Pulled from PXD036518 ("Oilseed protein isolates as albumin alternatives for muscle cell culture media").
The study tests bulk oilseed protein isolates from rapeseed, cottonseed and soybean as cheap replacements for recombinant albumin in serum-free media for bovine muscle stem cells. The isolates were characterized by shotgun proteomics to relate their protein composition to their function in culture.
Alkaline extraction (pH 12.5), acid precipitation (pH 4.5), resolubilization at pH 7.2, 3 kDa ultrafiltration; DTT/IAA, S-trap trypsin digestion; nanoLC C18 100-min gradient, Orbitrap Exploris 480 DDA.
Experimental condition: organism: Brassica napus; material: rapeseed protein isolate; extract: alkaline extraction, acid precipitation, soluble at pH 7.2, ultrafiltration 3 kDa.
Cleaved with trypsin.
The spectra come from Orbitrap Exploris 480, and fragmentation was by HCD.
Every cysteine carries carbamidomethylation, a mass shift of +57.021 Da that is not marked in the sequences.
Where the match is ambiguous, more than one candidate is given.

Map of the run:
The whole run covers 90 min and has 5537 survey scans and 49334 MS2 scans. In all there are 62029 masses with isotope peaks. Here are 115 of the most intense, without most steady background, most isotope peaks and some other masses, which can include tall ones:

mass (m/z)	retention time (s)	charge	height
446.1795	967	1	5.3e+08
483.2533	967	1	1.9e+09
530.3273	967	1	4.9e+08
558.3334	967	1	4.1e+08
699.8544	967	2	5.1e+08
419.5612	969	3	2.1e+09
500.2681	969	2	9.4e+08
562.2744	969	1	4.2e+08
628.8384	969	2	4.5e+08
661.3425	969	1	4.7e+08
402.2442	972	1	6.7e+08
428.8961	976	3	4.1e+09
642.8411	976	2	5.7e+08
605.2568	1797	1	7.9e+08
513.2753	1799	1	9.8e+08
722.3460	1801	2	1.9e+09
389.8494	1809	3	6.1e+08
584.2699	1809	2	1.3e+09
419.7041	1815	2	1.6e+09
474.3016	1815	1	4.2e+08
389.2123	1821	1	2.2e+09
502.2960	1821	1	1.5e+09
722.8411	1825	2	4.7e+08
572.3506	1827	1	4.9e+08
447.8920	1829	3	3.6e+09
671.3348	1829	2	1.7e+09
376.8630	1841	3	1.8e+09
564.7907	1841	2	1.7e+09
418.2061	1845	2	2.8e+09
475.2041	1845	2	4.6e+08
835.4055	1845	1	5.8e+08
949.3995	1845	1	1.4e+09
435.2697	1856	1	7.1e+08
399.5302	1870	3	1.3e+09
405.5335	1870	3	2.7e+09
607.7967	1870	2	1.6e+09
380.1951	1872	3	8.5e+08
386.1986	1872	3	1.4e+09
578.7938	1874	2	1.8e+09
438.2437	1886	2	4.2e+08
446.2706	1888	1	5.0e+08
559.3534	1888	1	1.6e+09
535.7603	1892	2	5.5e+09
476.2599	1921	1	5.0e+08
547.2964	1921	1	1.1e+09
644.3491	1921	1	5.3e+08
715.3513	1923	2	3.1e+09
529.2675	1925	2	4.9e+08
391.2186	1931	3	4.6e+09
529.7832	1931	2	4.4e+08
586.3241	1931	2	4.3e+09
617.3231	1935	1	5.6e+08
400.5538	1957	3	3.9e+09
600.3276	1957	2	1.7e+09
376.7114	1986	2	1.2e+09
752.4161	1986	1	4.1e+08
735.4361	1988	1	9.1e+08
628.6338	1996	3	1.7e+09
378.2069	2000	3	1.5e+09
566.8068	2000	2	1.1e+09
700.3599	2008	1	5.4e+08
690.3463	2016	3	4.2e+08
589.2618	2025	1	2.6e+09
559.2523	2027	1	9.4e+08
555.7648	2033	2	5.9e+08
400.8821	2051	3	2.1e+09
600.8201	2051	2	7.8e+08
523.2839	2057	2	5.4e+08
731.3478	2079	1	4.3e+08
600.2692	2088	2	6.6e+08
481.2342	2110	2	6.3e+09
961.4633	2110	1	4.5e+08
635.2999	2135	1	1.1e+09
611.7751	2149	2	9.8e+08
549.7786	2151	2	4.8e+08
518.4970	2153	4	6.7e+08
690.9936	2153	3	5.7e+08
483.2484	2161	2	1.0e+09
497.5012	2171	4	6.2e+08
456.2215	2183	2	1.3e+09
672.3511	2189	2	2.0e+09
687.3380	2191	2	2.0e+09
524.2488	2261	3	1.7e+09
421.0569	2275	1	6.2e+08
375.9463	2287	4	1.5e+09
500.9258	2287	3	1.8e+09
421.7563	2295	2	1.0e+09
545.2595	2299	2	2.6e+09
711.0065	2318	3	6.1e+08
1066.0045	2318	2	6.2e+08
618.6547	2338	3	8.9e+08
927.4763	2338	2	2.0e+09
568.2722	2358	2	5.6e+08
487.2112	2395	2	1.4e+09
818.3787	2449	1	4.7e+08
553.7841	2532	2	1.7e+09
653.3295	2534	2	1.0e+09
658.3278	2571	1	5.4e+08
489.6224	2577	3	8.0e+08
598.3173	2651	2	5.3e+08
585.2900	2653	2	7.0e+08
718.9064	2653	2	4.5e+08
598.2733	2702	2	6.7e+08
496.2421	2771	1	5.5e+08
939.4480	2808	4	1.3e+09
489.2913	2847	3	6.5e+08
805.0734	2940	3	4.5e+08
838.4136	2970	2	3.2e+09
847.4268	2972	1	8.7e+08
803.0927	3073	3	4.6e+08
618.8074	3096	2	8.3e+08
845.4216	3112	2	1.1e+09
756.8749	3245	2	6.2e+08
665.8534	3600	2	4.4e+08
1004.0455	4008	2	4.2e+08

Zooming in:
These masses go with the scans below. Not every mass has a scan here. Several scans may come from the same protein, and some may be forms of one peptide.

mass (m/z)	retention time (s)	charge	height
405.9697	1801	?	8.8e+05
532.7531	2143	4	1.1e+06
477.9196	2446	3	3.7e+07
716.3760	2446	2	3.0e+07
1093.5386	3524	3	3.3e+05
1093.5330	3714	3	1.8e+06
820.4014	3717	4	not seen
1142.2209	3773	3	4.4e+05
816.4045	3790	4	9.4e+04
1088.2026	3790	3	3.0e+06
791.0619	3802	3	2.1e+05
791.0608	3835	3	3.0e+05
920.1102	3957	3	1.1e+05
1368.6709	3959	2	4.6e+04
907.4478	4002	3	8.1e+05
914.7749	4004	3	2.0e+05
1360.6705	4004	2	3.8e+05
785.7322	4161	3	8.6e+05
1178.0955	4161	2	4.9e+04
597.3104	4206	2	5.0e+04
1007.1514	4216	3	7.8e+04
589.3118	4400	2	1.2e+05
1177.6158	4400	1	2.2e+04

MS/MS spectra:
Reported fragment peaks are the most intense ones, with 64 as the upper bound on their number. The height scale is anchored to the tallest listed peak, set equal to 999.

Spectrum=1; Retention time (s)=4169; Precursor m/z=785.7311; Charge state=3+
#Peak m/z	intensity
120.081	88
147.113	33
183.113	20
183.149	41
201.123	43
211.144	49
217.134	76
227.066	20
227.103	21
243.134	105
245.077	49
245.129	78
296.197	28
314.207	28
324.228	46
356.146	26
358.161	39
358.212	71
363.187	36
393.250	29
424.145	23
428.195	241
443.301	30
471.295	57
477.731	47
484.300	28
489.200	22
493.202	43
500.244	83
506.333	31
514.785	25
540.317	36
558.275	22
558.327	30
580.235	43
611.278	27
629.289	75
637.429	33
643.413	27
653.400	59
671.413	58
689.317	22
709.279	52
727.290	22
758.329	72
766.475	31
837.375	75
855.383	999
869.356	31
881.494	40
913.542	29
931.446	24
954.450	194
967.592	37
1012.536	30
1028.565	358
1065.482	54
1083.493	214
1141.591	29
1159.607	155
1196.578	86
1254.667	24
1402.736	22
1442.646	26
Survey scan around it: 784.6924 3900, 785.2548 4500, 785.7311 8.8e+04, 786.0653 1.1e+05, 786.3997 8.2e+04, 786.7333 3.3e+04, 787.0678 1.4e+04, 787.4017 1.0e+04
Candidate: FPIISILEDMLEVPEEHSEK
Reliability: 98%
Peak identities:
120.081: F immonium
147.113: y1
183.113: internal IS-H2O
183.149: internal PI-CO
201.123: internal IS
211.144: internal PI
217.134: a2
227.066: internal ED-H2O
227.103: internal PE
243.134: internal LE
245.077: internal ED
245.129: b2
296.197: internal IIS-H2O
314.207: internal IIS
324.228: internal PII
356.146: internal PEE
358.161: internal LED
358.212: b3
363.187: y3
428.195: y7^2
443.301: a4
471.295: b4
477.731: y8^2
489.200: internal LEDM
493.202: internal PEEH
500.244: y4
540.317: b5-H2O
558.327: b5
580.235: internal PEEHS
611.278: y5-H2O
629.289: y5
637.429: internal PIISIL
643.413: a6
653.400: b6-H2O
671.413: b6
709.279: internal PEEHSE
758.329: y6
837.375: y7-H2O
855.383: y7
913.542: b8
954.450: y8
1028.565: b9
1065.482: y9-H2O
1083.493: y9
1141.591: b10-H2O
1159.607: b10
1196.578: y10
1254.667: b11-H2O
1442.646: y12

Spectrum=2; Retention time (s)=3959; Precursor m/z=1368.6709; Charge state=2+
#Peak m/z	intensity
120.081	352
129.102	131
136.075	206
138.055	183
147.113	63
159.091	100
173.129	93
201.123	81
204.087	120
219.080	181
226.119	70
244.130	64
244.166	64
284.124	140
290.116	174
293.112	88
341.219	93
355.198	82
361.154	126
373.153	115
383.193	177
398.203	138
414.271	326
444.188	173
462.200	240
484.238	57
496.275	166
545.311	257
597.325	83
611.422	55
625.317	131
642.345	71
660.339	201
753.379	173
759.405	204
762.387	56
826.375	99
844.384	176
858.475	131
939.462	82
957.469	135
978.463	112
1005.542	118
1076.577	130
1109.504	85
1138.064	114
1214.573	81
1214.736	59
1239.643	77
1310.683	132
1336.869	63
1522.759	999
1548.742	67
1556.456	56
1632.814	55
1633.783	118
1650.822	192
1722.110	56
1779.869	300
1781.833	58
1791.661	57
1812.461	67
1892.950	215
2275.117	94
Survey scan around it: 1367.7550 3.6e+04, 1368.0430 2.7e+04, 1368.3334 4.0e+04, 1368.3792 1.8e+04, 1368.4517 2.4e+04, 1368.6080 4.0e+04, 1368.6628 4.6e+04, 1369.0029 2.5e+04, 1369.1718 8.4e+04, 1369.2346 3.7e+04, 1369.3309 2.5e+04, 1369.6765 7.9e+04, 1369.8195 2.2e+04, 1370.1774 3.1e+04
Candidate: AM[+15.9949]AATPADVIEQPDAYAFVVDMPGIK
Reliability: 99%
Peak identities:
120.081: F immonium
129.102: y1-H2O
136.075: Y immonium
147.113: y1
219.080: b2
226.119: b3-CH4SO
244.130: internal AAT
284.124: internal PAD
290.116: b3
361.154: b4
383.193: internal PADV
398.203: b5-CH4SO
414.271: y4
444.188: b5-H2O
462.200: b5
496.275: internal PADVI
545.311: y5
625.317: internal PADVIE
660.339: y6
759.405: y7
826.375: b9-H2O
844.384: b9
858.475: y8
939.462: b10-H2O
957.469: b10
1005.542: y9
1076.577: y10
1138.064: y21^2
1214.573: b12
1239.643: y11
1310.683: y12
1522.759: y14
1632.814: y15-H2O
1633.783: y15-NH3
1650.822: y15
1779.869: y16
1892.950: y17
2275.117: y21

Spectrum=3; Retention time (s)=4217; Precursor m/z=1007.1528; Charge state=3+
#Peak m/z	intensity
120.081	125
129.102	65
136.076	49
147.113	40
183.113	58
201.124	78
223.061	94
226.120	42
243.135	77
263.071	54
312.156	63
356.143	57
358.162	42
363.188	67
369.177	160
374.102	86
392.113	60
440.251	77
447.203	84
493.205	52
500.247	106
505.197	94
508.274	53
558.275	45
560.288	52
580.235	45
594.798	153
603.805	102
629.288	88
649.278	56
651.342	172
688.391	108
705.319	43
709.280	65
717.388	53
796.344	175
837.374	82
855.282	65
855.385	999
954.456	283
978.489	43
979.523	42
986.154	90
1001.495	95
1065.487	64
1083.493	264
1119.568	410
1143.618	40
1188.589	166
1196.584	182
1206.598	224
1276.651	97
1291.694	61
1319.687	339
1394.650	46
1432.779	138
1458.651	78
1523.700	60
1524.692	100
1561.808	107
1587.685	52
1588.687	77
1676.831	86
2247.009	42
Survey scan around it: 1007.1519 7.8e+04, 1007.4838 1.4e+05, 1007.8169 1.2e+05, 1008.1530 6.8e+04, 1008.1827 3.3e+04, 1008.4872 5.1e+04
Relative to scan 1, this peptide measures about 664.27 Da heavier. Recurring here: that scan's y1, y3, y4, y5, y7, y8, y9 and y10.
Candidate: [+42.0106]-MDFGRFPIISILEDM[+15.9949]LEVPEEHSEK
Reliability: 99%
Peak identities:
120.081: F immonium
129.102: y1-H2O
147.113: y1
183.113: internal IS-H2O
201.124: internal IS
243.135: internal LE
263.071: internal DM[+15.9949]
356.143: internal PEE
358.162: internal LED
363.188: y3
374.102: internal EDM[+15.9949]-H2O
392.113: internal EDM[+15.9949]
447.203: b7^2
493.205: internal PEEH
500.247: y4
505.197: internal LEDM[+15.9949]
560.288: b9^2
580.235: internal PEEHS
594.798: b10-H2O^2
603.805: b10^2
629.288: y5
649.278: b5
651.342: b11-H2O^2
709.280: internal PEEHSE
796.344: b6
837.374: y7-H2O
855.385: y7
954.456: y8
1065.487: y9-H2O
1083.493: y9
1119.568: b9
1188.589: b10-H2O
1196.584: y10
1206.598: b10
1291.694: a11
1319.687: b11
1394.650: y12-CH4SO
1432.779: b12
1458.651: y12
1561.808: b13
1587.685: y13
1588.687: y13 M+1
1676.831: b14

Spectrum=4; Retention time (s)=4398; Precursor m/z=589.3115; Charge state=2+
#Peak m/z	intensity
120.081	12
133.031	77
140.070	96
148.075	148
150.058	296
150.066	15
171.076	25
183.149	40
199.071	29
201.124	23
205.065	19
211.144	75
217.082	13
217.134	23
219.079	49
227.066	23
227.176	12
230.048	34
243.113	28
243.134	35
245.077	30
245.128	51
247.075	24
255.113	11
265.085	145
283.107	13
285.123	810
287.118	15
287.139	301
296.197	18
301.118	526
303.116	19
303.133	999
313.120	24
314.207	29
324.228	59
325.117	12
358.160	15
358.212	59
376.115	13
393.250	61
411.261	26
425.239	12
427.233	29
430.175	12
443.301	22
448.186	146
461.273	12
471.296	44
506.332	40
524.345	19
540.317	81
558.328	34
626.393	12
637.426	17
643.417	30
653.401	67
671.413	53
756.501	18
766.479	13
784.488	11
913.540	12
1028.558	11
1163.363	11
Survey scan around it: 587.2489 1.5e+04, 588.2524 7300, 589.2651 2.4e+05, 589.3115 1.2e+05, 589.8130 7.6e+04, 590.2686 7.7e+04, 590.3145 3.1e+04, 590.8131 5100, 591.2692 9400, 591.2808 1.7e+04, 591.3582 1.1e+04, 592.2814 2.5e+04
Compared with scan 1, this peptide measures about 1177.56 Da lighter. Recurring here: that scan's b2, b3, b4, b5, b6, b8 and b9. Moved by the same mass: that scan's y12 to 265.085 (y2 here).
Candidate: FPIISILEDM
Reliability: 99%
Peak identities:
120.081: F immonium
150.058: y1
217.134: a2
245.128: b2
247.075: y2-H2O
265.085: y2
358.212: b3
376.115: y3-H2O
443.301: a4
471.296: b4
540.317: b5-H2O
558.328: b5
643.417: a6
653.401: b6-H2O
671.413: b6
756.501: a7
766.479: b7-H2O
784.488: b7
913.540: b8
1028.558: b9

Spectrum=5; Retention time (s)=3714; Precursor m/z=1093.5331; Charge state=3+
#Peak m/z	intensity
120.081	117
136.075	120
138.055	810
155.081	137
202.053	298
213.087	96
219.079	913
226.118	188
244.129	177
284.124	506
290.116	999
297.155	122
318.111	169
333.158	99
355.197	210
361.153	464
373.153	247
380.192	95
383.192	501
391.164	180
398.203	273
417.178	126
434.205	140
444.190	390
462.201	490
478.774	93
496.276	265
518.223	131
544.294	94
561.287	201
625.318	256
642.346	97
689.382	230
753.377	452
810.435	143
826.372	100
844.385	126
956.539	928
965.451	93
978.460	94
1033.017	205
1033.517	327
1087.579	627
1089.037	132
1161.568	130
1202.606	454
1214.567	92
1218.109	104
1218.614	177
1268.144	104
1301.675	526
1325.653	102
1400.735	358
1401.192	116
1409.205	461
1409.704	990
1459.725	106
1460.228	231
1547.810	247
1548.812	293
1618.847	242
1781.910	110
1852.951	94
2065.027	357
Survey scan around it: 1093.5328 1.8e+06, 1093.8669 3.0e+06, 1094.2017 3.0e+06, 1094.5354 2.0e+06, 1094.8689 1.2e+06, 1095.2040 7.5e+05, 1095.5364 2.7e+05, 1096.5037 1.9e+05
Relative to scan 2, the neutral mass is about 542.25 Da heavier. Recurring here: scan 2's b2, b3, b4, b5, b9 and b12. Shifted by that mass: that scan's y4 to 956.539 (y9 here), y5 to 1087.579 (y10 here), y6 to 1202.606 (y11 here), y7 to 1301.675 (y12 here), y8 to 1400.735 (y13 here).
Candidate: AM[+15.9949]AATPADVIEQPDAYAFVVDMPGIKGDEIK
Reliability: 99%
Peak identities:
120.081: F immonium
136.075: Y immonium
155.081: b2-CH4SO
213.087: internal PD
219.079: b2
226.118: b3-CH4SO
244.129: internal AAT
284.124: internal PAD
290.116: b3
297.155: b4-CH4SO
333.158: a4
361.153: b4
383.192: internal PADV
391.164: internal M[+15.9949]AAT
398.203: b5-CH4SO
434.205: a5
444.190: b5-H2O
462.201: b5
478.774: y9^2
496.276: internal PADVI
518.223: internal PDAYA
544.294: y10^2
561.287: y5
625.318: internal PADVIE
689.382: y6
826.372: b9-H2O
844.385: b9
956.539: y9
1033.017: y19^2
1033.517: y19^2 M+1
1087.579: y10
1161.568: y21^2
1202.606: y11
1214.567: b12
1218.109: y22^2
1218.614: y22^2 M+1
1301.675: y12
1400.735: y13
1409.205: y26^2
1409.704: y26^2 M+1
1459.725: y27^2
1460.228: y27^2 M+1
1547.810: y14
1548.812: y14 M+1
1618.847: y15
1781.910: y16
1852.951: y17
2065.027: y19

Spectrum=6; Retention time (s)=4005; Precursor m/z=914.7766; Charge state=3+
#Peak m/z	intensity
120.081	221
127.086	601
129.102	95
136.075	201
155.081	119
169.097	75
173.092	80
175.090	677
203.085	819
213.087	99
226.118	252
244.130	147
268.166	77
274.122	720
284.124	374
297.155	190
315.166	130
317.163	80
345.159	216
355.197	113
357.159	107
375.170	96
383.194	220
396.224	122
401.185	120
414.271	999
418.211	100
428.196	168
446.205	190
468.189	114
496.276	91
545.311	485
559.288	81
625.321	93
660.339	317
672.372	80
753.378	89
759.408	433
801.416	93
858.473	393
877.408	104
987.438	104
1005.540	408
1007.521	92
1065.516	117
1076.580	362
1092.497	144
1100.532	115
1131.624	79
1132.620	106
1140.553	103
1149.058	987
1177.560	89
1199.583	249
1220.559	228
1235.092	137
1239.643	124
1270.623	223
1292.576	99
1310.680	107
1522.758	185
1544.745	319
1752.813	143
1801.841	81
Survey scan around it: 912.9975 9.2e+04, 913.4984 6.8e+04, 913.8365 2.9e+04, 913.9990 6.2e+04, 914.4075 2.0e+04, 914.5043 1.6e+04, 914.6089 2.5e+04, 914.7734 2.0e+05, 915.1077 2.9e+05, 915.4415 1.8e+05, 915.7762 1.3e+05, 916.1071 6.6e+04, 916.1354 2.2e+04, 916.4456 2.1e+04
Relative to scan 2, the neutral mass is about 5.98 Da heavier. Recurring here: that scan's y6, y7, y8, y9, y10, y11, y12 and y14. Moved by the same mass: that scan's b12 to 1220.559.
Candidate: AMAATPADVIEQPDAYAFVVDMPGIK, carrying a sodium ion in place of a proton (+21.982 Da) at an undetermined site
Reliability: 90%
Peak identities:
120.081: F immonium
127.086: internal PG-CO
129.102: y1-H2O
136.075: Y immonium
155.081: internal PG
169.097: internal PA
173.092: internal AT
175.090: a2
203.085: b2
213.087: internal PD
226.118: internal QP
244.130: internal AAT
268.166: internal PGI
274.122: b3
284.124: internal PAD
317.163: a4
345.159: b4
375.170: internal MAAT
383.194: internal PADV
414.271: y4
418.211: a5
428.196: b5-H2O
446.205: b5
496.276: internal PADVI
545.311: y5
660.339: y6
759.408: y7
858.473: y8
1005.540: y9
1076.580: y10
1092.497: b11
1100.532: y20^2
1140.553: y21-NH3^2
1149.058: y21^2
1199.583: y22^2
1220.559: b12
1235.092: y23^2
1239.643: y11
1270.623: y24^2
1310.680: y12
1522.758: y14
1801.841: y16

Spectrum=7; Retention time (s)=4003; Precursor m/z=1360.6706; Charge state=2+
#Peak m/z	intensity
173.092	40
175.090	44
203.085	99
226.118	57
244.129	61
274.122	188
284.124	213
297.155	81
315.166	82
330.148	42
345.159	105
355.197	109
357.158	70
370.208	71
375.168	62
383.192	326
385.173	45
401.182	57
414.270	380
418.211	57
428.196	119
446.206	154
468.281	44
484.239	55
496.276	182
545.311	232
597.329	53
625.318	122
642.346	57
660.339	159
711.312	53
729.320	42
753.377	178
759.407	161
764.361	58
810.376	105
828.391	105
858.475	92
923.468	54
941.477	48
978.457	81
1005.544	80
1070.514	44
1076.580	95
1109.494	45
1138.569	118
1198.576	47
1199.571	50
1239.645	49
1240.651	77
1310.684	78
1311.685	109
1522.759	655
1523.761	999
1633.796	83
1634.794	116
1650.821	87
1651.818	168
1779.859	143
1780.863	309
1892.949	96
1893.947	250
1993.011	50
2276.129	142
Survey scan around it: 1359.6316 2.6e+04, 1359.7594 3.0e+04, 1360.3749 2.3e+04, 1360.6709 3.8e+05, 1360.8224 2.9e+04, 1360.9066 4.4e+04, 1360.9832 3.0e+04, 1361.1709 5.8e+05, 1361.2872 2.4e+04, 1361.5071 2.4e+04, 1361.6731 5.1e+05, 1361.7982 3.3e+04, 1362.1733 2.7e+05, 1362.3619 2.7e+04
Compared with scan 2, this peptide measures about 16.00 Da lighter. Shared peaks include scan 2's y9, y10, y11, y12, y14, y15, y16 and y17. Shifted by that mass: that scan's b2 to 203.085, b3 to 274.122, b4 to 345.159, b5 to 446.206, b9 to 828.391.
Candidate: AMAATPADVIEQPDAYAFVVDMPGIK
Reliability: 99%
Peak identities:
173.092: internal AT
175.090: a2
203.085: b2
226.118: internal QP
244.129: internal AAT
274.122: b3
284.124: internal PAD
345.159: b4
375.168: internal MAAT
383.192: internal PADV
385.173: internal TPAD
414.270: y4
418.211: a5
428.196: b5-H2O
446.206: b5
496.276: internal PADVI
545.311: y5
625.318: internal PADVIE
660.339: y6
711.312: b8-H2O
729.320: b8
753.377: y14-NH3^2
759.407: y7
810.376: b9-H2O
828.391: b9
858.475: y8
923.468: b10-H2O
941.477: b10
1005.544: y9
1070.514: b11
1076.580: y10
1198.576: b12
1199.571: b12 M+1
1239.645: y11
1310.684: y12
1311.685: y12 M+1
1522.759: y14
1523.761: y14 M+1
1633.796: y15-NH3
1634.794: y15-NH3 M+1
1650.821: y15
1651.818: y15 M+1
1779.859: y16
1892.949: y17

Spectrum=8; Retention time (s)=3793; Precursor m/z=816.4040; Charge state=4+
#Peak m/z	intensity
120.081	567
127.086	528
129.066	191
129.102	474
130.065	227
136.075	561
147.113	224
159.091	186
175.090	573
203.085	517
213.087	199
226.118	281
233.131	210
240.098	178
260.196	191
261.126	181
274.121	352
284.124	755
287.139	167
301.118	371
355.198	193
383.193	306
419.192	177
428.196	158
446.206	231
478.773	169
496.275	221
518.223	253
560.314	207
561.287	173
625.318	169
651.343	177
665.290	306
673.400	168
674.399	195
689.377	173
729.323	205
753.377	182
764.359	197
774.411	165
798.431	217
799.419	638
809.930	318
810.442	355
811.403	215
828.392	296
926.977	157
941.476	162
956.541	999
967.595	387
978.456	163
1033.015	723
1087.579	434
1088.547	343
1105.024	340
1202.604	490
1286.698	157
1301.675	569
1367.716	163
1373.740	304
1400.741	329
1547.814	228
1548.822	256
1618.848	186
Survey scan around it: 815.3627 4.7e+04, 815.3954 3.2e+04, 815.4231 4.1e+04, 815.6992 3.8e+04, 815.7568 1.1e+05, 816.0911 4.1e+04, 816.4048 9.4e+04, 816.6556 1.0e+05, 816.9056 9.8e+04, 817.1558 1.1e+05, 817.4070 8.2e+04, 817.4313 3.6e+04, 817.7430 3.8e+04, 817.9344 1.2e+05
Against scan 5, this peptide measures about 15.99 Da lighter. The peaks in common include that scan's y9^2, y10, y11, y12, y13, y14, y15 and y19^2. Moved by the same mass: that scan's b2 to 203.085, b3 to 274.121, b5 to 446.206, b9 to 828.392.
Candidate: AMAATPADVIEQPDAYAFVVDMPGIKGDEIK
Reliability: 99%
Peak identities:
120.081: F immonium
129.102: y1-H2O
136.075: Y immonium
147.113: y1
175.090: a2
203.085: b2
213.087: internal PD
226.118: internal QP
260.196: y2
274.121: b3
284.124: internal PAD
383.193: internal PADV
428.196: b5-H2O
446.206: b5
478.773: y9^2
496.275: internal PADVI
518.223: internal PDAYA
561.287: y5
625.318: internal PADVIE
651.343: y12^2
665.290: internal PDAYAF
689.377: y6
729.323: b8
774.411: y14^2
809.930: y15^2
828.392: b9
926.977: y17^2
941.476: b10
956.541: y9
1033.015: y19^2
1087.579: y10
1202.604: y11
1301.675: y12
1400.741: y13
1547.814: y14
1548.822: y14 M+1
1618.848: y15

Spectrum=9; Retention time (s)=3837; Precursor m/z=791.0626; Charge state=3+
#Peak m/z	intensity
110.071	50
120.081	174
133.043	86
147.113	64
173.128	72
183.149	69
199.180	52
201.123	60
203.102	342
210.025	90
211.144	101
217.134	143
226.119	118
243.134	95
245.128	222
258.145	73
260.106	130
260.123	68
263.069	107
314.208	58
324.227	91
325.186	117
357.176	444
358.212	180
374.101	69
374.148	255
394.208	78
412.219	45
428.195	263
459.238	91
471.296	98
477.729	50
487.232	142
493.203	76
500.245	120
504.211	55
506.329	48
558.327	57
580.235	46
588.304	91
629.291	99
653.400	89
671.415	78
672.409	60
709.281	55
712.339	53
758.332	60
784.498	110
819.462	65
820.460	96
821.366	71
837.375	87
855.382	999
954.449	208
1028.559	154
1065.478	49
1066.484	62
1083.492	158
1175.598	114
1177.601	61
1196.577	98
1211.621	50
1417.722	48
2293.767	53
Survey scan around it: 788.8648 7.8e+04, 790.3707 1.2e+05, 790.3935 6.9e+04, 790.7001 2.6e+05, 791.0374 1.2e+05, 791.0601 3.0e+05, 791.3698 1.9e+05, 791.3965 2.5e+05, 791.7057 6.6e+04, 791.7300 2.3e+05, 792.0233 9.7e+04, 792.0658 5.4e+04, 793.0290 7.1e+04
Relative to scan 1, the neutral mass is about 15.99 Da heavier. The peaks in common include scan 1's y5, y6, y7, y7^2, y8, y8^2, y9 and y10. Moved by the same mass: scan 1's b10 to 1175.598.
Candidate: FPIISILEDM[+15.9949]LEVPEEHSEK
Reliability: 98%
Peak identities:
110.071: H immonium
120.081: F immonium
147.113: y1
173.128: internal IS-CO
183.149: internal PI-CO
201.123: internal IS
211.144: internal PI
217.134: a2
243.134: internal LE
245.128: b2
258.145: y2-H2O
263.069: internal DM[+15.9949]
314.208: internal IIS
324.227: internal PII
358.212: b3
428.195: y7^2
471.296: b4
477.729: y8^2
493.203: internal PEEH
500.245: y4
558.327: b5
580.235: internal PEEHS
629.291: y5
653.400: b6-H2O
671.415: b6
709.281: internal PEEHSE
758.332: y6
784.498: b7
837.375: y7-H2O
855.382: y7
954.449: y8
1028.559: b9
1065.478: y9-H2O
1066.484: y9-H2O M+1
1083.492: y9
1175.598: b10
1196.577: y10
1417.722: b12

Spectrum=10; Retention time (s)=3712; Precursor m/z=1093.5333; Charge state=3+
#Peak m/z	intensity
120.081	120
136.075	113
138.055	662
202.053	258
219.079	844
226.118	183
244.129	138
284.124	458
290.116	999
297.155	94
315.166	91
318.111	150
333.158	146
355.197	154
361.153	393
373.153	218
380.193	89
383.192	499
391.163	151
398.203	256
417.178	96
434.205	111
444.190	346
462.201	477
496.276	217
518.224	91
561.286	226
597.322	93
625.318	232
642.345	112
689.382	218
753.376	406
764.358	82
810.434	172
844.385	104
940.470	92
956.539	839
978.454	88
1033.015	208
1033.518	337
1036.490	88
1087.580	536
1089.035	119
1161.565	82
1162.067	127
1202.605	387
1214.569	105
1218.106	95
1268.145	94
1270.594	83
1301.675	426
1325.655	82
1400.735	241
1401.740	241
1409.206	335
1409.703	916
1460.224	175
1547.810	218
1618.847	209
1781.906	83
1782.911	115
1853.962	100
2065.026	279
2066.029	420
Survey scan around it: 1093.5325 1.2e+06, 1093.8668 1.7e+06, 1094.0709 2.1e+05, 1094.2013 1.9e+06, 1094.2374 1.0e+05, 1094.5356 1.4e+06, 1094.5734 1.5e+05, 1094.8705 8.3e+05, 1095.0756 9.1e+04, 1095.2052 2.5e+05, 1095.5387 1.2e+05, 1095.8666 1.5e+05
The same precursor as scan 5 and at about the same time. The peaks in common include that scan's y14, y15, y16, y19, y19^2, y21^2, y22^2 and y26^2.
Candidate: AM[+15.9949]AATPADVIEQPDAYAFVVDMPGIKGDEIK
Reliability: 99%
Peak identities:
120.081: F immonium
136.075: Y immonium
219.079: b2
226.118: b3-CH4SO
244.129: internal AAT
284.124: internal PAD
290.116: b3
297.155: b4-CH4SO
333.158: a4
361.153: b4
383.192: internal PADV
391.163: internal M[+15.9949]AAT
398.203: b5-CH4SO
434.205: a5
444.190: b5-H2O
462.201: b5
496.276: internal PADVI
518.224: internal PDAYA
561.286: y5
625.318: internal PADVIE
689.382: y6
844.385: b9
956.539: y9
1033.015: y19^2
1033.518: y19^2 M+1
1087.580: y10
1161.565: y21^2
1162.067: y21^2 M+1
1202.605: y11
1214.569: b12
1218.106: y22^2
1301.675: y12
1400.735: y13
1401.740: y13 M+1
1409.206: y26^2
1409.703: y26^2 M+1
1547.810: y14
1618.847: y15
1781.906: y16
1782.911: y16 M+1
2065.026: y19
2066.029: y19 M+1

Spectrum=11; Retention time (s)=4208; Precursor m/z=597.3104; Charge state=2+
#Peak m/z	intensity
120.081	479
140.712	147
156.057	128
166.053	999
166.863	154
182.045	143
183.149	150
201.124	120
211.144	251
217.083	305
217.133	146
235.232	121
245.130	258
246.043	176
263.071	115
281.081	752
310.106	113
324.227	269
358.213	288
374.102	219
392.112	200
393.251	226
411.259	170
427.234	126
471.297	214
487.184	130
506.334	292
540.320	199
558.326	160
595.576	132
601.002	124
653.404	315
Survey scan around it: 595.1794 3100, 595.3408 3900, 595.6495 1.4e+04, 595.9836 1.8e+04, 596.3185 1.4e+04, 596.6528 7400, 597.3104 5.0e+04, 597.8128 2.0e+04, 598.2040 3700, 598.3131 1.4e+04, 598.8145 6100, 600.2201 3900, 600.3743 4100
Against scan 4, this peptide measures about 16.00 Da heavier. The peaks in common include scan 4's b2, b3, b4 and b5. Shifted by that mass: scan 4's y1 to 166.053, y2 to 281.081.
Candidate: FPIISILEDM[+15.9949]
Reliability: 99%
Peak identities:
120.081: F immonium
166.053: y1
183.149: internal PI-CO
201.124: internal IS
211.144: internal PI
217.083: y2-CH4SO
217.133: a2
245.130: b2
263.071: y2-H2O
281.081: y2
324.227: internal PII
358.213: b3
392.112: y3-H2O
411.259: internal PIIS
471.297: b4
540.320: b5-H2O
558.326: b5
653.404: b6-H2O

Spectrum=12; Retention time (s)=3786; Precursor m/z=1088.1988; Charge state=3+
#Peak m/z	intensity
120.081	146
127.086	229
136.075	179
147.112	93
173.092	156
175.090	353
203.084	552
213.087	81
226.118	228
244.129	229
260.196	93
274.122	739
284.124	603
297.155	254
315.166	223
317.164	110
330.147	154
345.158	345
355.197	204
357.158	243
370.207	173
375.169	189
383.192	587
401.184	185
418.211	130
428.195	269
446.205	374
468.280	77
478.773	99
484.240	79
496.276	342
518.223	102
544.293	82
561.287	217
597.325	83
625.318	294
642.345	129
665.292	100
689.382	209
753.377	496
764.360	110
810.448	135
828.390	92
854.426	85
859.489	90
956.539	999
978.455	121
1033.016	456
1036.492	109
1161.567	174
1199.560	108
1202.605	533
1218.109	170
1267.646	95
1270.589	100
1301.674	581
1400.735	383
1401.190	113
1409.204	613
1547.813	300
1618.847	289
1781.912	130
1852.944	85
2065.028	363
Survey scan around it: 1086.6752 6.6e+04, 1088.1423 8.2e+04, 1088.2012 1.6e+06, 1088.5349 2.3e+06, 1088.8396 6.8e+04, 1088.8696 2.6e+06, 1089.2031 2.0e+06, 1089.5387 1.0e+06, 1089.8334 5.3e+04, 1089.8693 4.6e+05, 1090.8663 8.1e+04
Same neutral mass as scan 8, in a different charge state and at about the same time. The peaks in common include scan 8's y9, y9^2, y11, y12, y13, y14, y15 and y19^2.
Candidate: AMAATPADVIEQPDAYAFVVDMPGIKGDEIK
Reliability: 99%
Peak identities:
120.081: F immonium
136.075: Y immonium
147.112: y1
173.092: internal AT
175.090: a2
203.084: b2
213.087: internal PD
226.118: internal QP
244.129: internal AAT
260.196: y2
274.122: b3
284.124: internal PAD
317.164: a4
345.158: b4
375.169: internal MAAT
383.192: internal PADV
418.211: a5
428.195: b5-H2O
446.205: b5
478.773: y9^2
496.276: internal PADVI
518.223: internal PDAYA
544.293: y10^2
561.287: y5
625.318: internal PADVIE
665.292: internal PDAYAF
689.382: y6
828.390: b9
859.489: y8
956.539: y9
1033.016: y19^2
1161.567: y21^2
1202.605: y11
1218.109: y22^2
1267.646: y23^2
1301.674: y12
1400.735: y13
1409.204: y26^2
1547.813: y14
1618.847: y15
1781.912: y16
1852.944: y17
2065.028: y19

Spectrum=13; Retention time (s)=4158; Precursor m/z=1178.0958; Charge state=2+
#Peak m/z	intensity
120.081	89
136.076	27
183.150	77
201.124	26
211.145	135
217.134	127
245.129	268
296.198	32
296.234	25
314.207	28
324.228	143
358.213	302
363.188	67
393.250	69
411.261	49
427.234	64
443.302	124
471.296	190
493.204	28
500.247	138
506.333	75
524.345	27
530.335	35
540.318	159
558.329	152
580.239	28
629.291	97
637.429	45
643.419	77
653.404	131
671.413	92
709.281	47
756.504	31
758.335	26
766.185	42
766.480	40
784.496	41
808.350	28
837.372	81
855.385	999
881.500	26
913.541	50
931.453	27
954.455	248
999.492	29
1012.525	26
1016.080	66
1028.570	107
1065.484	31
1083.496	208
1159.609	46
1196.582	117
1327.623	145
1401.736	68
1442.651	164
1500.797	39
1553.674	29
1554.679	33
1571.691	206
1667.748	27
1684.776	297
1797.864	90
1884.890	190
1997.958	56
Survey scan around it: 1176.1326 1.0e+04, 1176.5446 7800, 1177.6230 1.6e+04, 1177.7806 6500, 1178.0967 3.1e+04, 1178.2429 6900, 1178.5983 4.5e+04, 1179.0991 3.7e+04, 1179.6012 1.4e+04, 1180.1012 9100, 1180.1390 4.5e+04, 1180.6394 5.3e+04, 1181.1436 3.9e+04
The same neutral mass as scan 1, in a different charge state and at about the same time. Shared peaks include that scan's y4, y5, y6, y7, y8, y9, y10 and y12.
Candidate: FPIISILEDMLEVPEEHSEK
Reliability: 99%
Peak identities:
120.081: F immonium
183.150: internal PI-CO
201.124: internal IS
211.145: internal PI
217.134: a2
245.129: b2
296.198: internal IIS-H2O
314.207: internal IIS
324.228: internal PII
358.213: b3
363.188: y3
411.261: internal PIIS
443.302: a4
471.296: b4
493.204: internal PEEH
500.247: y4
524.345: internal PIISI
530.335: a5
540.318: b5-H2O
558.329: b5
580.239: internal PEEHS
629.291: y5
637.429: internal PIISIL
643.419: a6
653.404: b6-H2O
671.413: b6
709.281: internal PEEHSE
756.504: a7
758.335: y6
766.480: b7-H2O
784.496: b7
837.372: y7-H2O
855.385: y7
913.541: b8
954.455: y8
999.492: y17^2
1028.570: b9
1065.484: y9-H2O
1083.496: y9
1159.609: b10
1196.582: y10
1327.623: y11
1401.736: b12
1442.651: y12
1500.797: b13
1553.674: y13-H2O
1554.679: y13-H2O M+1
1571.691: y13
1667.748: y14-NH3
1684.776: y14
1797.864: y15
1884.890: y16

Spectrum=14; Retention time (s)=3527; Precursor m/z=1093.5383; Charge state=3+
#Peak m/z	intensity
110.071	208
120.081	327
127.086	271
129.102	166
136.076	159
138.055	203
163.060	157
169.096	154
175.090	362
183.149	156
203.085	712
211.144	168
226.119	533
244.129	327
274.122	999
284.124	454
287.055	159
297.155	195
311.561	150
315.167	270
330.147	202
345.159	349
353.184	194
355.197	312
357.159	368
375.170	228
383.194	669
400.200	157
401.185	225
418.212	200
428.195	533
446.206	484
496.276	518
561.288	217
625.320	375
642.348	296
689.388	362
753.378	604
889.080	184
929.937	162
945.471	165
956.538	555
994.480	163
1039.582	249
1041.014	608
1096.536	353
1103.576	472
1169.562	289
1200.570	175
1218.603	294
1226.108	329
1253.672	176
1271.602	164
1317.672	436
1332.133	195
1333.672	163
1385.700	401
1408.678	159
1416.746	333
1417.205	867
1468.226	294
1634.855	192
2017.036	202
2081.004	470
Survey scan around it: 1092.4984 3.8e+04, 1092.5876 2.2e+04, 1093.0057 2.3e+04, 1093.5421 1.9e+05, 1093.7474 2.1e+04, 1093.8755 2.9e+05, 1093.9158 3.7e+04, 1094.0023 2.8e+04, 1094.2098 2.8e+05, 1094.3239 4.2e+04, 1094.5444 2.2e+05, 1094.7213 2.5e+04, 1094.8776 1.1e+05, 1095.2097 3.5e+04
Same precursor as scan 10, but 3 min earlier. A modification may sit on another residue here, which would move the fragments between the two sites. The peaks in common include scan 10's y5, y6 and y9.
Candidate: AMAATPADVIEQPDAYAFVVDM[+15.9949]PGIKGDEIK
Reliability: 99%
Peak identities:
120.081: F immonium
129.102: y1-H2O
136.076: Y immonium
169.096: internal PA
175.090: a2
203.085: b2
226.119: internal QP
244.129: internal AAT
274.122: b3
284.124: internal PAD
345.159: b4
375.170: internal MAAT
383.194: internal PADV
418.212: a5
428.195: b5-H2O
446.206: b5
496.276: internal PADVI
561.288: y5
625.320: internal PADVIE
689.388: y6
956.538: y9
1039.582: y10-CH4SO
1041.014: y19^2
1096.536: y20-NH3^2
1103.576: y10
1169.562: y21^2
1218.603: y11
1226.108: y22^2
1253.672: y12-CH4SO
1317.672: y12
1408.678: y26-NH3^2
1416.746: y13
1417.205: y26^2
1634.855: y15
2017.036: y19-CH4SO

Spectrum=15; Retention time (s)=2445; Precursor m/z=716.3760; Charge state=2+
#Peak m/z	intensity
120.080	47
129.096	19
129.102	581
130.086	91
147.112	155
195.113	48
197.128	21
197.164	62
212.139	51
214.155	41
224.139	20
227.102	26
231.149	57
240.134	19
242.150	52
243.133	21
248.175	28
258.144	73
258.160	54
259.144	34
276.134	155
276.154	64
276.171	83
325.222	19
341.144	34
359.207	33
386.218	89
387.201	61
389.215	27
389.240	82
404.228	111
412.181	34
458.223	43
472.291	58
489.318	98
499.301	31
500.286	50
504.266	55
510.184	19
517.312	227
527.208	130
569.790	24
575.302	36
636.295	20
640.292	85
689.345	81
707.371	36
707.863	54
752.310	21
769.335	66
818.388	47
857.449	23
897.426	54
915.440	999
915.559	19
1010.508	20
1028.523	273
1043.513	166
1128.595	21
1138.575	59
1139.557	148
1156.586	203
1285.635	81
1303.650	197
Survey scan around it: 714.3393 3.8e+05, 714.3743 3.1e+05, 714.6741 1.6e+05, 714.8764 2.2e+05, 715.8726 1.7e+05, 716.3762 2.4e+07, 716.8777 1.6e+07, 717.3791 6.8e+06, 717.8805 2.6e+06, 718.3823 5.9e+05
Candidate: KFQLPENADLEK
Reliability: 99%
Peak identities:
120.080: F immonium
129.102: y1-H2O
130.086: y1-NH3
147.112: y1
214.155: internal QL-CO
227.102: internal PE
242.150: internal QL
243.133: internal LE
248.175: a2
258.144: y2-H2O
258.160: b2-H2O
259.144: b2-NH3
276.134: internal FQ
276.154: y2
276.171: b2
341.144: internal PEN
386.218: b3-H2O
387.201: b3-NH3
389.215: internal FQL
389.240: y3
404.228: b3
412.181: internal PENA
458.223: y8^2
489.318: a4
499.301: b4-H2O
500.286: b4-NH3
504.266: y4
517.312: b4
527.208: internal PENAD
575.302: y5
640.292: internal PENADL
689.345: y6
707.371: prec-H2O^2
707.863: prec-NH3^2
818.388: y7
857.449: b7
897.426: y8-H2O
915.440: y8
1010.508: y9-H2O
1028.523: y9
1043.513: b9
1285.635: b11
1303.650: y11

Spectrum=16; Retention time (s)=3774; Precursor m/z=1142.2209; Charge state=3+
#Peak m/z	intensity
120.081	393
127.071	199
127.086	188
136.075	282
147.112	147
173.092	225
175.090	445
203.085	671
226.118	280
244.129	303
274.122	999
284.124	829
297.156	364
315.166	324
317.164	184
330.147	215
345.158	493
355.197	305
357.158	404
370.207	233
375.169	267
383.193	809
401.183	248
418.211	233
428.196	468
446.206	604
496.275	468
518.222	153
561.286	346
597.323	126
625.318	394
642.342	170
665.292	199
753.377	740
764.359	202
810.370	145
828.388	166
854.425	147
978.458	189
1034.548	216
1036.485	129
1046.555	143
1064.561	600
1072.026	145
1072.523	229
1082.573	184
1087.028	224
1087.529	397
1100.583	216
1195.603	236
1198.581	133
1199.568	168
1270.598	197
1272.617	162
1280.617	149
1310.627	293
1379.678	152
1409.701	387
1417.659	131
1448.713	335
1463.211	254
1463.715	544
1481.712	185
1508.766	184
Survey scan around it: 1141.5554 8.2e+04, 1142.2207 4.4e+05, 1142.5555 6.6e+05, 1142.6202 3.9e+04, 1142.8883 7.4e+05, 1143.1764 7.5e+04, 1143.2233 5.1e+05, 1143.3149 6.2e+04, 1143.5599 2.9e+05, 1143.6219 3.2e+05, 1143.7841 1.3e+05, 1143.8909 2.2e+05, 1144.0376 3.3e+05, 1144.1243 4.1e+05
Candidate: AMAATPADVIEQPDAYAFVVDMPGIK[+162.0528]GDEIK
Reliability: 25%
Peak identities:
120.081: F immonium
136.075: Y immonium
147.112: y1
175.090: a2
203.085: b2
226.118: internal AAT-H2O
244.129: internal AAT
274.122: b3
284.124: internal PAD
317.164: a4
345.158: b4
375.169: internal MAAT
383.193: internal PADV
418.211: a5
428.196: b5-H2O
446.206: b5
496.275: internal PADVI
518.222: internal PDAYA
561.286: y5
625.318: y10^2
665.292: internal PDAYAF
828.388: b9
1100.583: y9-H2O
1198.581: b12
1463.715: y12

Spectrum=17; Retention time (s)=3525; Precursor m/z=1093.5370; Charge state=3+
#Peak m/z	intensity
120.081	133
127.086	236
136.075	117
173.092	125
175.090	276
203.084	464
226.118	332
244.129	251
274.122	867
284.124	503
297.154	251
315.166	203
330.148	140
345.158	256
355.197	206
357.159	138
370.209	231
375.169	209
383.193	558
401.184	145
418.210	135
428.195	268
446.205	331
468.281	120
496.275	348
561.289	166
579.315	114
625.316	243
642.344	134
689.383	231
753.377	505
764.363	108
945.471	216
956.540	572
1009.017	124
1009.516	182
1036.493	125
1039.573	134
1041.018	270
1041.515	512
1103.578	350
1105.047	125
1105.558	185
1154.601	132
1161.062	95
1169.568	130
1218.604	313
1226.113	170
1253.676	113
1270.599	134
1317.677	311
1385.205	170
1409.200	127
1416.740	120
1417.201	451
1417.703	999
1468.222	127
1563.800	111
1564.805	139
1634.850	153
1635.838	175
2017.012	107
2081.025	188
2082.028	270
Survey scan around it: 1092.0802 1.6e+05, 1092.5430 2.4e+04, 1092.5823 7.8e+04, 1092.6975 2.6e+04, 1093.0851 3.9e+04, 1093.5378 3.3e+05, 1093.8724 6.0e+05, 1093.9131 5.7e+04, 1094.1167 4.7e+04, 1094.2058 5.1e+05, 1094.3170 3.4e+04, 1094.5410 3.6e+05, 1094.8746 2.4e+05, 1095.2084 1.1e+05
Same precursor as scan 14 and at about the same time. Recurring here: that scan's y11, y12, y13, y15, y19^2, y21^2, y22^2 and y26^2.
Candidate: AMAATPADVIEQPDAYAFVVDM[+15.9949]PGIKGDEIK
Reliability: 99%
Peak identities:
120.081: F immonium
136.075: Y immonium
173.092: internal AT
175.090: a2
203.084: b2
226.118: internal QP
244.129: internal AAT
274.122: b3
284.124: internal PAD
345.158: b4
375.169: internal MAAT
383.193: internal PADV
418.210: a5
428.195: b5-H2O
446.205: b5
496.275: internal PADVI
561.289: y5
625.316: internal PADVIE
689.383: y6
956.540: y9
1009.017: y19-CH4SO^2
1009.516: y19-CH4SO^2 M+1
1039.573: y10-CH4SO
1041.018: y19^2
1041.515: y19^2 M+1
1103.578: y10
1105.047: y20^2
1105.558: y20^2 M+1
1154.601: y11-CH4SO
1161.062: y21-NH3^2
1169.568: y21^2
1218.604: y11
1226.113: y22^2
1253.676: y12-CH4SO
1317.677: y12
1385.205: y26-CH4SO^2
1416.740: y13
1417.201: y26^2
1417.703: y26^2 M+1
1563.800: y14
1564.805: y14 M+1
1634.850: y15
2081.025: y19
2082.028: y19 M+1

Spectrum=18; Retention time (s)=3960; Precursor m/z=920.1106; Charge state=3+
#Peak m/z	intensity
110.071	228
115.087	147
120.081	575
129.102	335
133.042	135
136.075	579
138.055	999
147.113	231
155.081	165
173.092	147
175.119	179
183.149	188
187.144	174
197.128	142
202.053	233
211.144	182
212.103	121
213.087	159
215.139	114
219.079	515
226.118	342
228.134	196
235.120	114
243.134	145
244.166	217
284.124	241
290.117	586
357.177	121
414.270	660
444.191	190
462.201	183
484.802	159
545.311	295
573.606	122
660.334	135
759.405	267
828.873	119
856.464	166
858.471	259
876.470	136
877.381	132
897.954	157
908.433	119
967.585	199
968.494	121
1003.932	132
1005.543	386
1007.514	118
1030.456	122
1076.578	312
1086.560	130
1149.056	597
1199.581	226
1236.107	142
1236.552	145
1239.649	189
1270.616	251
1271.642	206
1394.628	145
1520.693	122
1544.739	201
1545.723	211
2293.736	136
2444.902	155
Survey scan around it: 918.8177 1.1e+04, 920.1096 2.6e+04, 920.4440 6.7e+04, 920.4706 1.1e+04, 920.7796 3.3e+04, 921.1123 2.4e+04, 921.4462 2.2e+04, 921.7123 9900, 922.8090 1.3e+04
Against scan 6, the neutral mass is about 16.00 Da heavier. Shared peaks include that scan's y7, y8, y9, y10, y11, y21^2, y22^2 and y24^2. Shifted by that mass: scan 6's b2 to 219.079, b3 to 290.117, b5 to 462.201.
Candidate: AM[+15.9949]AATPADVIEQPDAYAFVVDMPGIK plus a sodium ion in place of a proton (+21.982 Da), site not determined
Reliability: 90%
Peak identities:
120.081: F immonium
129.102: y1-H2O
136.075: Y immonium
147.113: y1
155.081: b2-CH4SO
173.092: internal AT
215.139: internal IE-CO
219.079: b2
226.118: b3-CH4SO
243.134: internal IE
284.124: internal PAD
290.117: b3
414.270: y4
444.191: b5-H2O
462.201: b5
545.311: y5
660.334: y6
759.405: y7
858.471: y8
1005.543: y9
1076.578: y10
1149.056: y21^2
1199.581: y22^2
1239.649: y11
1270.616: y24^2
1544.739: y14

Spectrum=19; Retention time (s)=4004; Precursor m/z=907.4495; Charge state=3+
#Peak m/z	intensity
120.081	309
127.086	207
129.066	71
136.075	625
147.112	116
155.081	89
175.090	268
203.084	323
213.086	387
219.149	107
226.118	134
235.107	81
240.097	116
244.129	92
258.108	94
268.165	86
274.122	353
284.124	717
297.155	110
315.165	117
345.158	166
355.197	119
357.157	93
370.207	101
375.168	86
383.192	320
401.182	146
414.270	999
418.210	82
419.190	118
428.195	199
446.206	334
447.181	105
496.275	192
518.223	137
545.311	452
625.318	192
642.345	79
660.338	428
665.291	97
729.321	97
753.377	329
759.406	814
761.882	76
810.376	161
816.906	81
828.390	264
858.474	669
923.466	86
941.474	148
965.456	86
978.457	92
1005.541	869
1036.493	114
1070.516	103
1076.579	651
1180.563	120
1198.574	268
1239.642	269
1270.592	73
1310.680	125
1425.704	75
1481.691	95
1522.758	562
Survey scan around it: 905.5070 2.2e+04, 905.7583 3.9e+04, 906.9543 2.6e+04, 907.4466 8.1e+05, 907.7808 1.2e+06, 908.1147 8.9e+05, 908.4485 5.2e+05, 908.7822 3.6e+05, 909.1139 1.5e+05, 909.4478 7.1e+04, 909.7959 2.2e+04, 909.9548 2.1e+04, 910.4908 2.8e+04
The same neutral mass as scan 7, at another charge and at about the same time. The peaks in common include scan 7's y6, y7, y8, y9, y10, y11, y12 and y14.
Candidate: AMAATPADVIEQPDAYAFVVDMPGIK
Reliability: 99%
Peak identities:
120.081: F immonium
127.086: internal PG-CO
136.075: Y immonium
147.112: y1
155.081: internal PG
175.090: a2
203.084: b2
213.086: internal PD
226.118: internal QP
235.107: internal AY
240.097: internal EQ-H2O
244.129: internal AAT
258.108: internal EQ
268.165: internal PGI
274.122: b3
284.124: internal PAD
345.158: b4
375.168: internal MAAT
383.192: internal PADV
414.270: y4
418.210: a5
428.195: b5-H2O
446.206: b5
496.275: internal PADVI
518.223: internal PDAYA
545.311: y5
625.318: internal PADVIE
660.338: y6
665.291: internal PDAYAF
729.321: b8
753.377: y14-NH3^2
759.406: y7
761.882: y14^2
810.376: b9-H2O
816.906: y15-H2O^2
828.390: b9
858.474: y8
923.466: b10-H2O
941.474: b10
1005.541: y9
1070.516: b11
1076.579: y10
1180.563: b12-H2O
1198.574: b12
1239.642: y11
1310.680: y12
1425.704: y13
1481.691: b15
1522.758: y14

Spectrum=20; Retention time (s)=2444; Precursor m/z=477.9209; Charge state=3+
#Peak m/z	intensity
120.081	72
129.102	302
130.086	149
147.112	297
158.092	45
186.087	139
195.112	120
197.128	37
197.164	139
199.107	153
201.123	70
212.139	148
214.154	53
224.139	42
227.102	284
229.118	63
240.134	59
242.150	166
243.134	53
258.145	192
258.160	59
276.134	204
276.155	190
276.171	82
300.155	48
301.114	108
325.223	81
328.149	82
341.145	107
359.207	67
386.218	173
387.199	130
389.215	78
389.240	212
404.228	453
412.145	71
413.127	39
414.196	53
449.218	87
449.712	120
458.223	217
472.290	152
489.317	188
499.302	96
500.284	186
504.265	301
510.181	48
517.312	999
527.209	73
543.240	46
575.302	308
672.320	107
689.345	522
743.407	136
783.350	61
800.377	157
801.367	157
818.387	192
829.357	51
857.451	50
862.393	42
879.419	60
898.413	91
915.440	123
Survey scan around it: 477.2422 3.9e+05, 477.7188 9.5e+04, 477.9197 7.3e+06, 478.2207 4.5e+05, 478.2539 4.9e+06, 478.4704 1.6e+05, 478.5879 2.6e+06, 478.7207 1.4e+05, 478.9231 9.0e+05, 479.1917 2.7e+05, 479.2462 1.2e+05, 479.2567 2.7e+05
The same neutral mass as scan 15, in a different charge state and at about the same time. The peaks in common include that scan's y2, y3, y4, y5, y6, y7, y8 and y8^2.
Candidate: KFQLPENADLEK
Reliability: 99%
Peak identities:
120.081: F immonium
129.102: y1-H2O
130.086: y1-NH3
147.112: y1
158.092: internal NA-CO
186.087: internal NA
199.107: internal PE-CO
201.123: internal DL-CO
214.154: internal QL-CO
227.102: internal PE
229.118: internal DL
242.150: internal QL
243.134: internal LE
258.145: y2-H2O
258.160: b2-H2O
276.134: internal FQ
276.155: y2
276.171: b2
300.155: internal ADL
301.114: internal NAD
341.145: internal PEN
386.218: b3-H2O
387.199: b3-NH3
389.215: internal FQL
389.240: y3
404.228: b3
414.196: internal NADL
449.218: y8-H2O^2
449.712: y8-NH3^2
458.223: y8^2
489.317: a4
499.302: b4-H2O
500.284: b4-NH3
504.265: y4
517.312: b4
527.209: internal PENAD
575.302: y5
672.320: y6-NH3
689.345: y6
743.407: b6
800.377: y7-H2O
801.367: y7-NH3
818.387: y7
857.451: b7
898.413: y8-NH3
915.440: y8

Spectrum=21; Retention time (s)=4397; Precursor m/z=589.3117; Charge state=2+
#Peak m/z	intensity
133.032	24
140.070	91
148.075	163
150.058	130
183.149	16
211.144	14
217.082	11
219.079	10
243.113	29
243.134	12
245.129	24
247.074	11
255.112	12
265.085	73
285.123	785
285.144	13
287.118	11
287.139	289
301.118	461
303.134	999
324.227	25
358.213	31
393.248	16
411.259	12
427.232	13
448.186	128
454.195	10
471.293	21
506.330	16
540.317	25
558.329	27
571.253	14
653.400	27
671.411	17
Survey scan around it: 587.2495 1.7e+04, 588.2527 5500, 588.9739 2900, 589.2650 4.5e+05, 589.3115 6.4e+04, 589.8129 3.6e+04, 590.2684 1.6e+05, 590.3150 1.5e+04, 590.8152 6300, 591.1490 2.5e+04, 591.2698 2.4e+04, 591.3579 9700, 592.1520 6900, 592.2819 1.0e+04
The same precursor as scan 4 and at about the same time. The peaks in common include scan 4's b2, b3, b4, b5, b6, y1 and y2.
Candidate: FPIISILEDM
Reliability: 90%
Peak identities:
150.058: y1
245.129: b2
247.074: y2-H2O
265.085: y2
358.213: b3
471.293: b4
540.317: b5-H2O
558.329: b5
653.400: b6-H2O
671.411: b6

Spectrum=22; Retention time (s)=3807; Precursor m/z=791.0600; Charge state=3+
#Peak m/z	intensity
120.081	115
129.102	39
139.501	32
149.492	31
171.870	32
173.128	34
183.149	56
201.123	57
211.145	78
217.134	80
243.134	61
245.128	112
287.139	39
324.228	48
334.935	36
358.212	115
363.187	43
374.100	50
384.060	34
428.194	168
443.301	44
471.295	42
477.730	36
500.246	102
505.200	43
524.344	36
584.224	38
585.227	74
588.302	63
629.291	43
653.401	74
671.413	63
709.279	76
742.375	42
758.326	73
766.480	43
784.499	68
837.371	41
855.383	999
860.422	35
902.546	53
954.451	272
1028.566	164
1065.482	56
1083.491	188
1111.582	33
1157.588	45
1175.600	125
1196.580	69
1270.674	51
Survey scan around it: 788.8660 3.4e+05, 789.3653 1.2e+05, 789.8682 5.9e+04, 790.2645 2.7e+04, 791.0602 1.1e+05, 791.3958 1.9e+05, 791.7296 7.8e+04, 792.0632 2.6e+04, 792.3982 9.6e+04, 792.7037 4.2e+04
The same precursor as scan 9 and at about the same time. The peaks in common include scan 9's y5, y6, y7, y7^2, y8, y8^2, y9 and y10.
Candidate: FPIISILEDM[+15.9949]LEVPEEHSEK
Reliability: 98%
Peak identities:
120.081: F immonium
129.102: y1-H2O
173.128: internal IS-CO
183.149: internal PI-CO
201.123: internal IS
211.145: internal PI
217.134: a2
243.134: internal LE
245.128: b2
324.228: internal PII
358.212: b3
363.187: y3
428.194: y7^2
443.301: a4
471.295: b4
477.730: y8^2
500.246: y4
524.344: internal PIISI
629.291: y5
653.401: b6-H2O
671.413: b6
709.279: internal PEEHSE
758.326: y6
766.480: b7-H2O
784.499: b7
837.371: y7-H2O
855.383: y7
954.451: y8
1028.566: b9
1065.482: y9-H2O
1083.491: y9
1157.588: b10-H2O
1175.600: b10
1196.580: y10
1270.674: b11-H2O

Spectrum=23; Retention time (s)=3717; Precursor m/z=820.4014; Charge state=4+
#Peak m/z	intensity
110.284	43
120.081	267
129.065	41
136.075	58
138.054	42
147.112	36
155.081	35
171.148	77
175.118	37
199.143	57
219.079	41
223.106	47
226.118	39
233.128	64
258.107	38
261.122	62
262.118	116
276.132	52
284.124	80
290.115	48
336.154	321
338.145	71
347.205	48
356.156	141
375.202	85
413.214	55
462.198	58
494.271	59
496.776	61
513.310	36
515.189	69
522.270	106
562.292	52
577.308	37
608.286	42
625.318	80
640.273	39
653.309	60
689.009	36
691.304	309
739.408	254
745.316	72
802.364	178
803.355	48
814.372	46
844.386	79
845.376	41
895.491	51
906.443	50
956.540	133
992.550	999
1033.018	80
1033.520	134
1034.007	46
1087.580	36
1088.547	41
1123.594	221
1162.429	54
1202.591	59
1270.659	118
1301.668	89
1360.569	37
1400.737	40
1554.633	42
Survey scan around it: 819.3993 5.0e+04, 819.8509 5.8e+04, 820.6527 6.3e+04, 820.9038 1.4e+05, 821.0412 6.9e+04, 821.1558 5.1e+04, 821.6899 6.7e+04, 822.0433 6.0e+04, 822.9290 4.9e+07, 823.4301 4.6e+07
Same neutral mass as scan 5, in a different charge state and at about the same time. Recurring here: that scan's b5, b9, y9, y10, y11, y12, y13 and y19^2.
Candidate: AM[+15.9949]AATPADVIEQPDAYAFVVDMPGIKGDEIK
Reliability: 90%
Peak identities:
120.081: F immonium
136.075: Y immonium
147.112: y1
155.081: b2-CH4SO
219.079: b2
226.118: b3-CH4SO
262.118: a3
284.124: internal PAD
290.115: b3
462.198: b5
625.318: internal PADVIE
689.009: y19^3
745.316: b8
844.386: b9
956.540: y9
1033.018: y19^2
1033.520: y19^2 M+1
1087.580: y10
1202.591: y11
1301.668: y12
1400.737: y13

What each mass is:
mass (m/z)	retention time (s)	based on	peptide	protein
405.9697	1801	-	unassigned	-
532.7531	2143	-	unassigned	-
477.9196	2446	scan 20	KFQLPENADLEK	hypothetical protein (I7DDY9)
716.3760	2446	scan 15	KFQLPENADLEK	hypothetical protein (I7DDY9)
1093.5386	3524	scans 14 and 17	AMAATPADVIEQPDAYAFVVDM[+15.9949]PGIKGDEIK	hypothetical protein (I7DDY9)
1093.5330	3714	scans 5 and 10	AM[+15.9949]AATPADVIEQPDAYAFVVDMPGIKGDEIK	hypothetical protein (I7DDY9)
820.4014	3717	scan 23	AM[+15.9949]AATPADVIEQPDAYAFVVDMPGIKGDEIK	hypothetical protein (I7DDY9)
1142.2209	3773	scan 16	AMAATPADVIEQPDAYAFVVDMPGIK[+162.0528]GDEIK (only a guess)	hypothetical protein (I7DDY9), if the peptide is right
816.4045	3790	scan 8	AMAATPADVIEQPDAYAFVVDMPGIKGDEIK	hypothetical protein (I7DDY9)
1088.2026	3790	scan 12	AMAATPADVIEQPDAYAFVVDMPGIKGDEIK	hypothetical protein (I7DDY9)
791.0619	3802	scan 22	FPIISILEDM[+15.9949]LEVPEEHSEK	hypothetical protein (I7DDY9)
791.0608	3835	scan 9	FPIISILEDM[+15.9949]LEVPEEHSEK	hypothetical protein (I7DDY9)
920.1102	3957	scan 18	AM[+15.9949]AATPADVIEQPDAYAFVVDMPGIK and a sodium ion in place of a proton (+21.982 Da), position not fixed by the fragments	hypothetical protein (I7DDY9)
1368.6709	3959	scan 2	AM[+15.9949]AATPADVIEQPDAYAFVVDMPGIK	hypothetical protein (I7DDY9)
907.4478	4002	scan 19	AMAATPADVIEQPDAYAFVVDMPGIK	hypothetical protein (I7DDY9)
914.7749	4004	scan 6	AMAATPADVIEQPDAYAFVVDMPGIK, carrying a sodium ion in place of a proton (+21.982 Da) at an undetermined site	hypothetical protein (I7DDY9)
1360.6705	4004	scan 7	AMAATPADVIEQPDAYAFVVDMPGIK	hypothetical protein (I7DDY9)
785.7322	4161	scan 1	FPIISILEDMLEVPEEHSEK	hypothetical protein (I7DDY9)
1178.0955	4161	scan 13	FPIISILEDMLEVPEEHSEK	hypothetical protein (I7DDY9)
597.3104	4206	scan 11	FPIISILEDM[+15.9949]	hypothetical protein (I7DDY9)
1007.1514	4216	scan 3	[+42.0106]-MDFGRFPIISILEDM[+15.9949]LEVPEEHSEK	hypothetical protein (I7DDY9)
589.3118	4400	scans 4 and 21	FPIISILEDM	hypothetical protein (I7DDY9)
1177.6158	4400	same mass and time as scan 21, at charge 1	FPIISILEDM	hypothetical protein (I7DDY9)

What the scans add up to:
- Scans 1, 2, 3, 4, 5, 6, 7, 8, 9, 10, 11, 12, 13, 14, 15, 17, 18, 19, 20, 21, 22 and 23: 6 peptides of hypothetical protein (DARMORV10_A10P25740.1, I7DDY9). These scans cover residues 1-25, 40-70 and 110-121 of its 154 residues. Scan 16 may belong here too.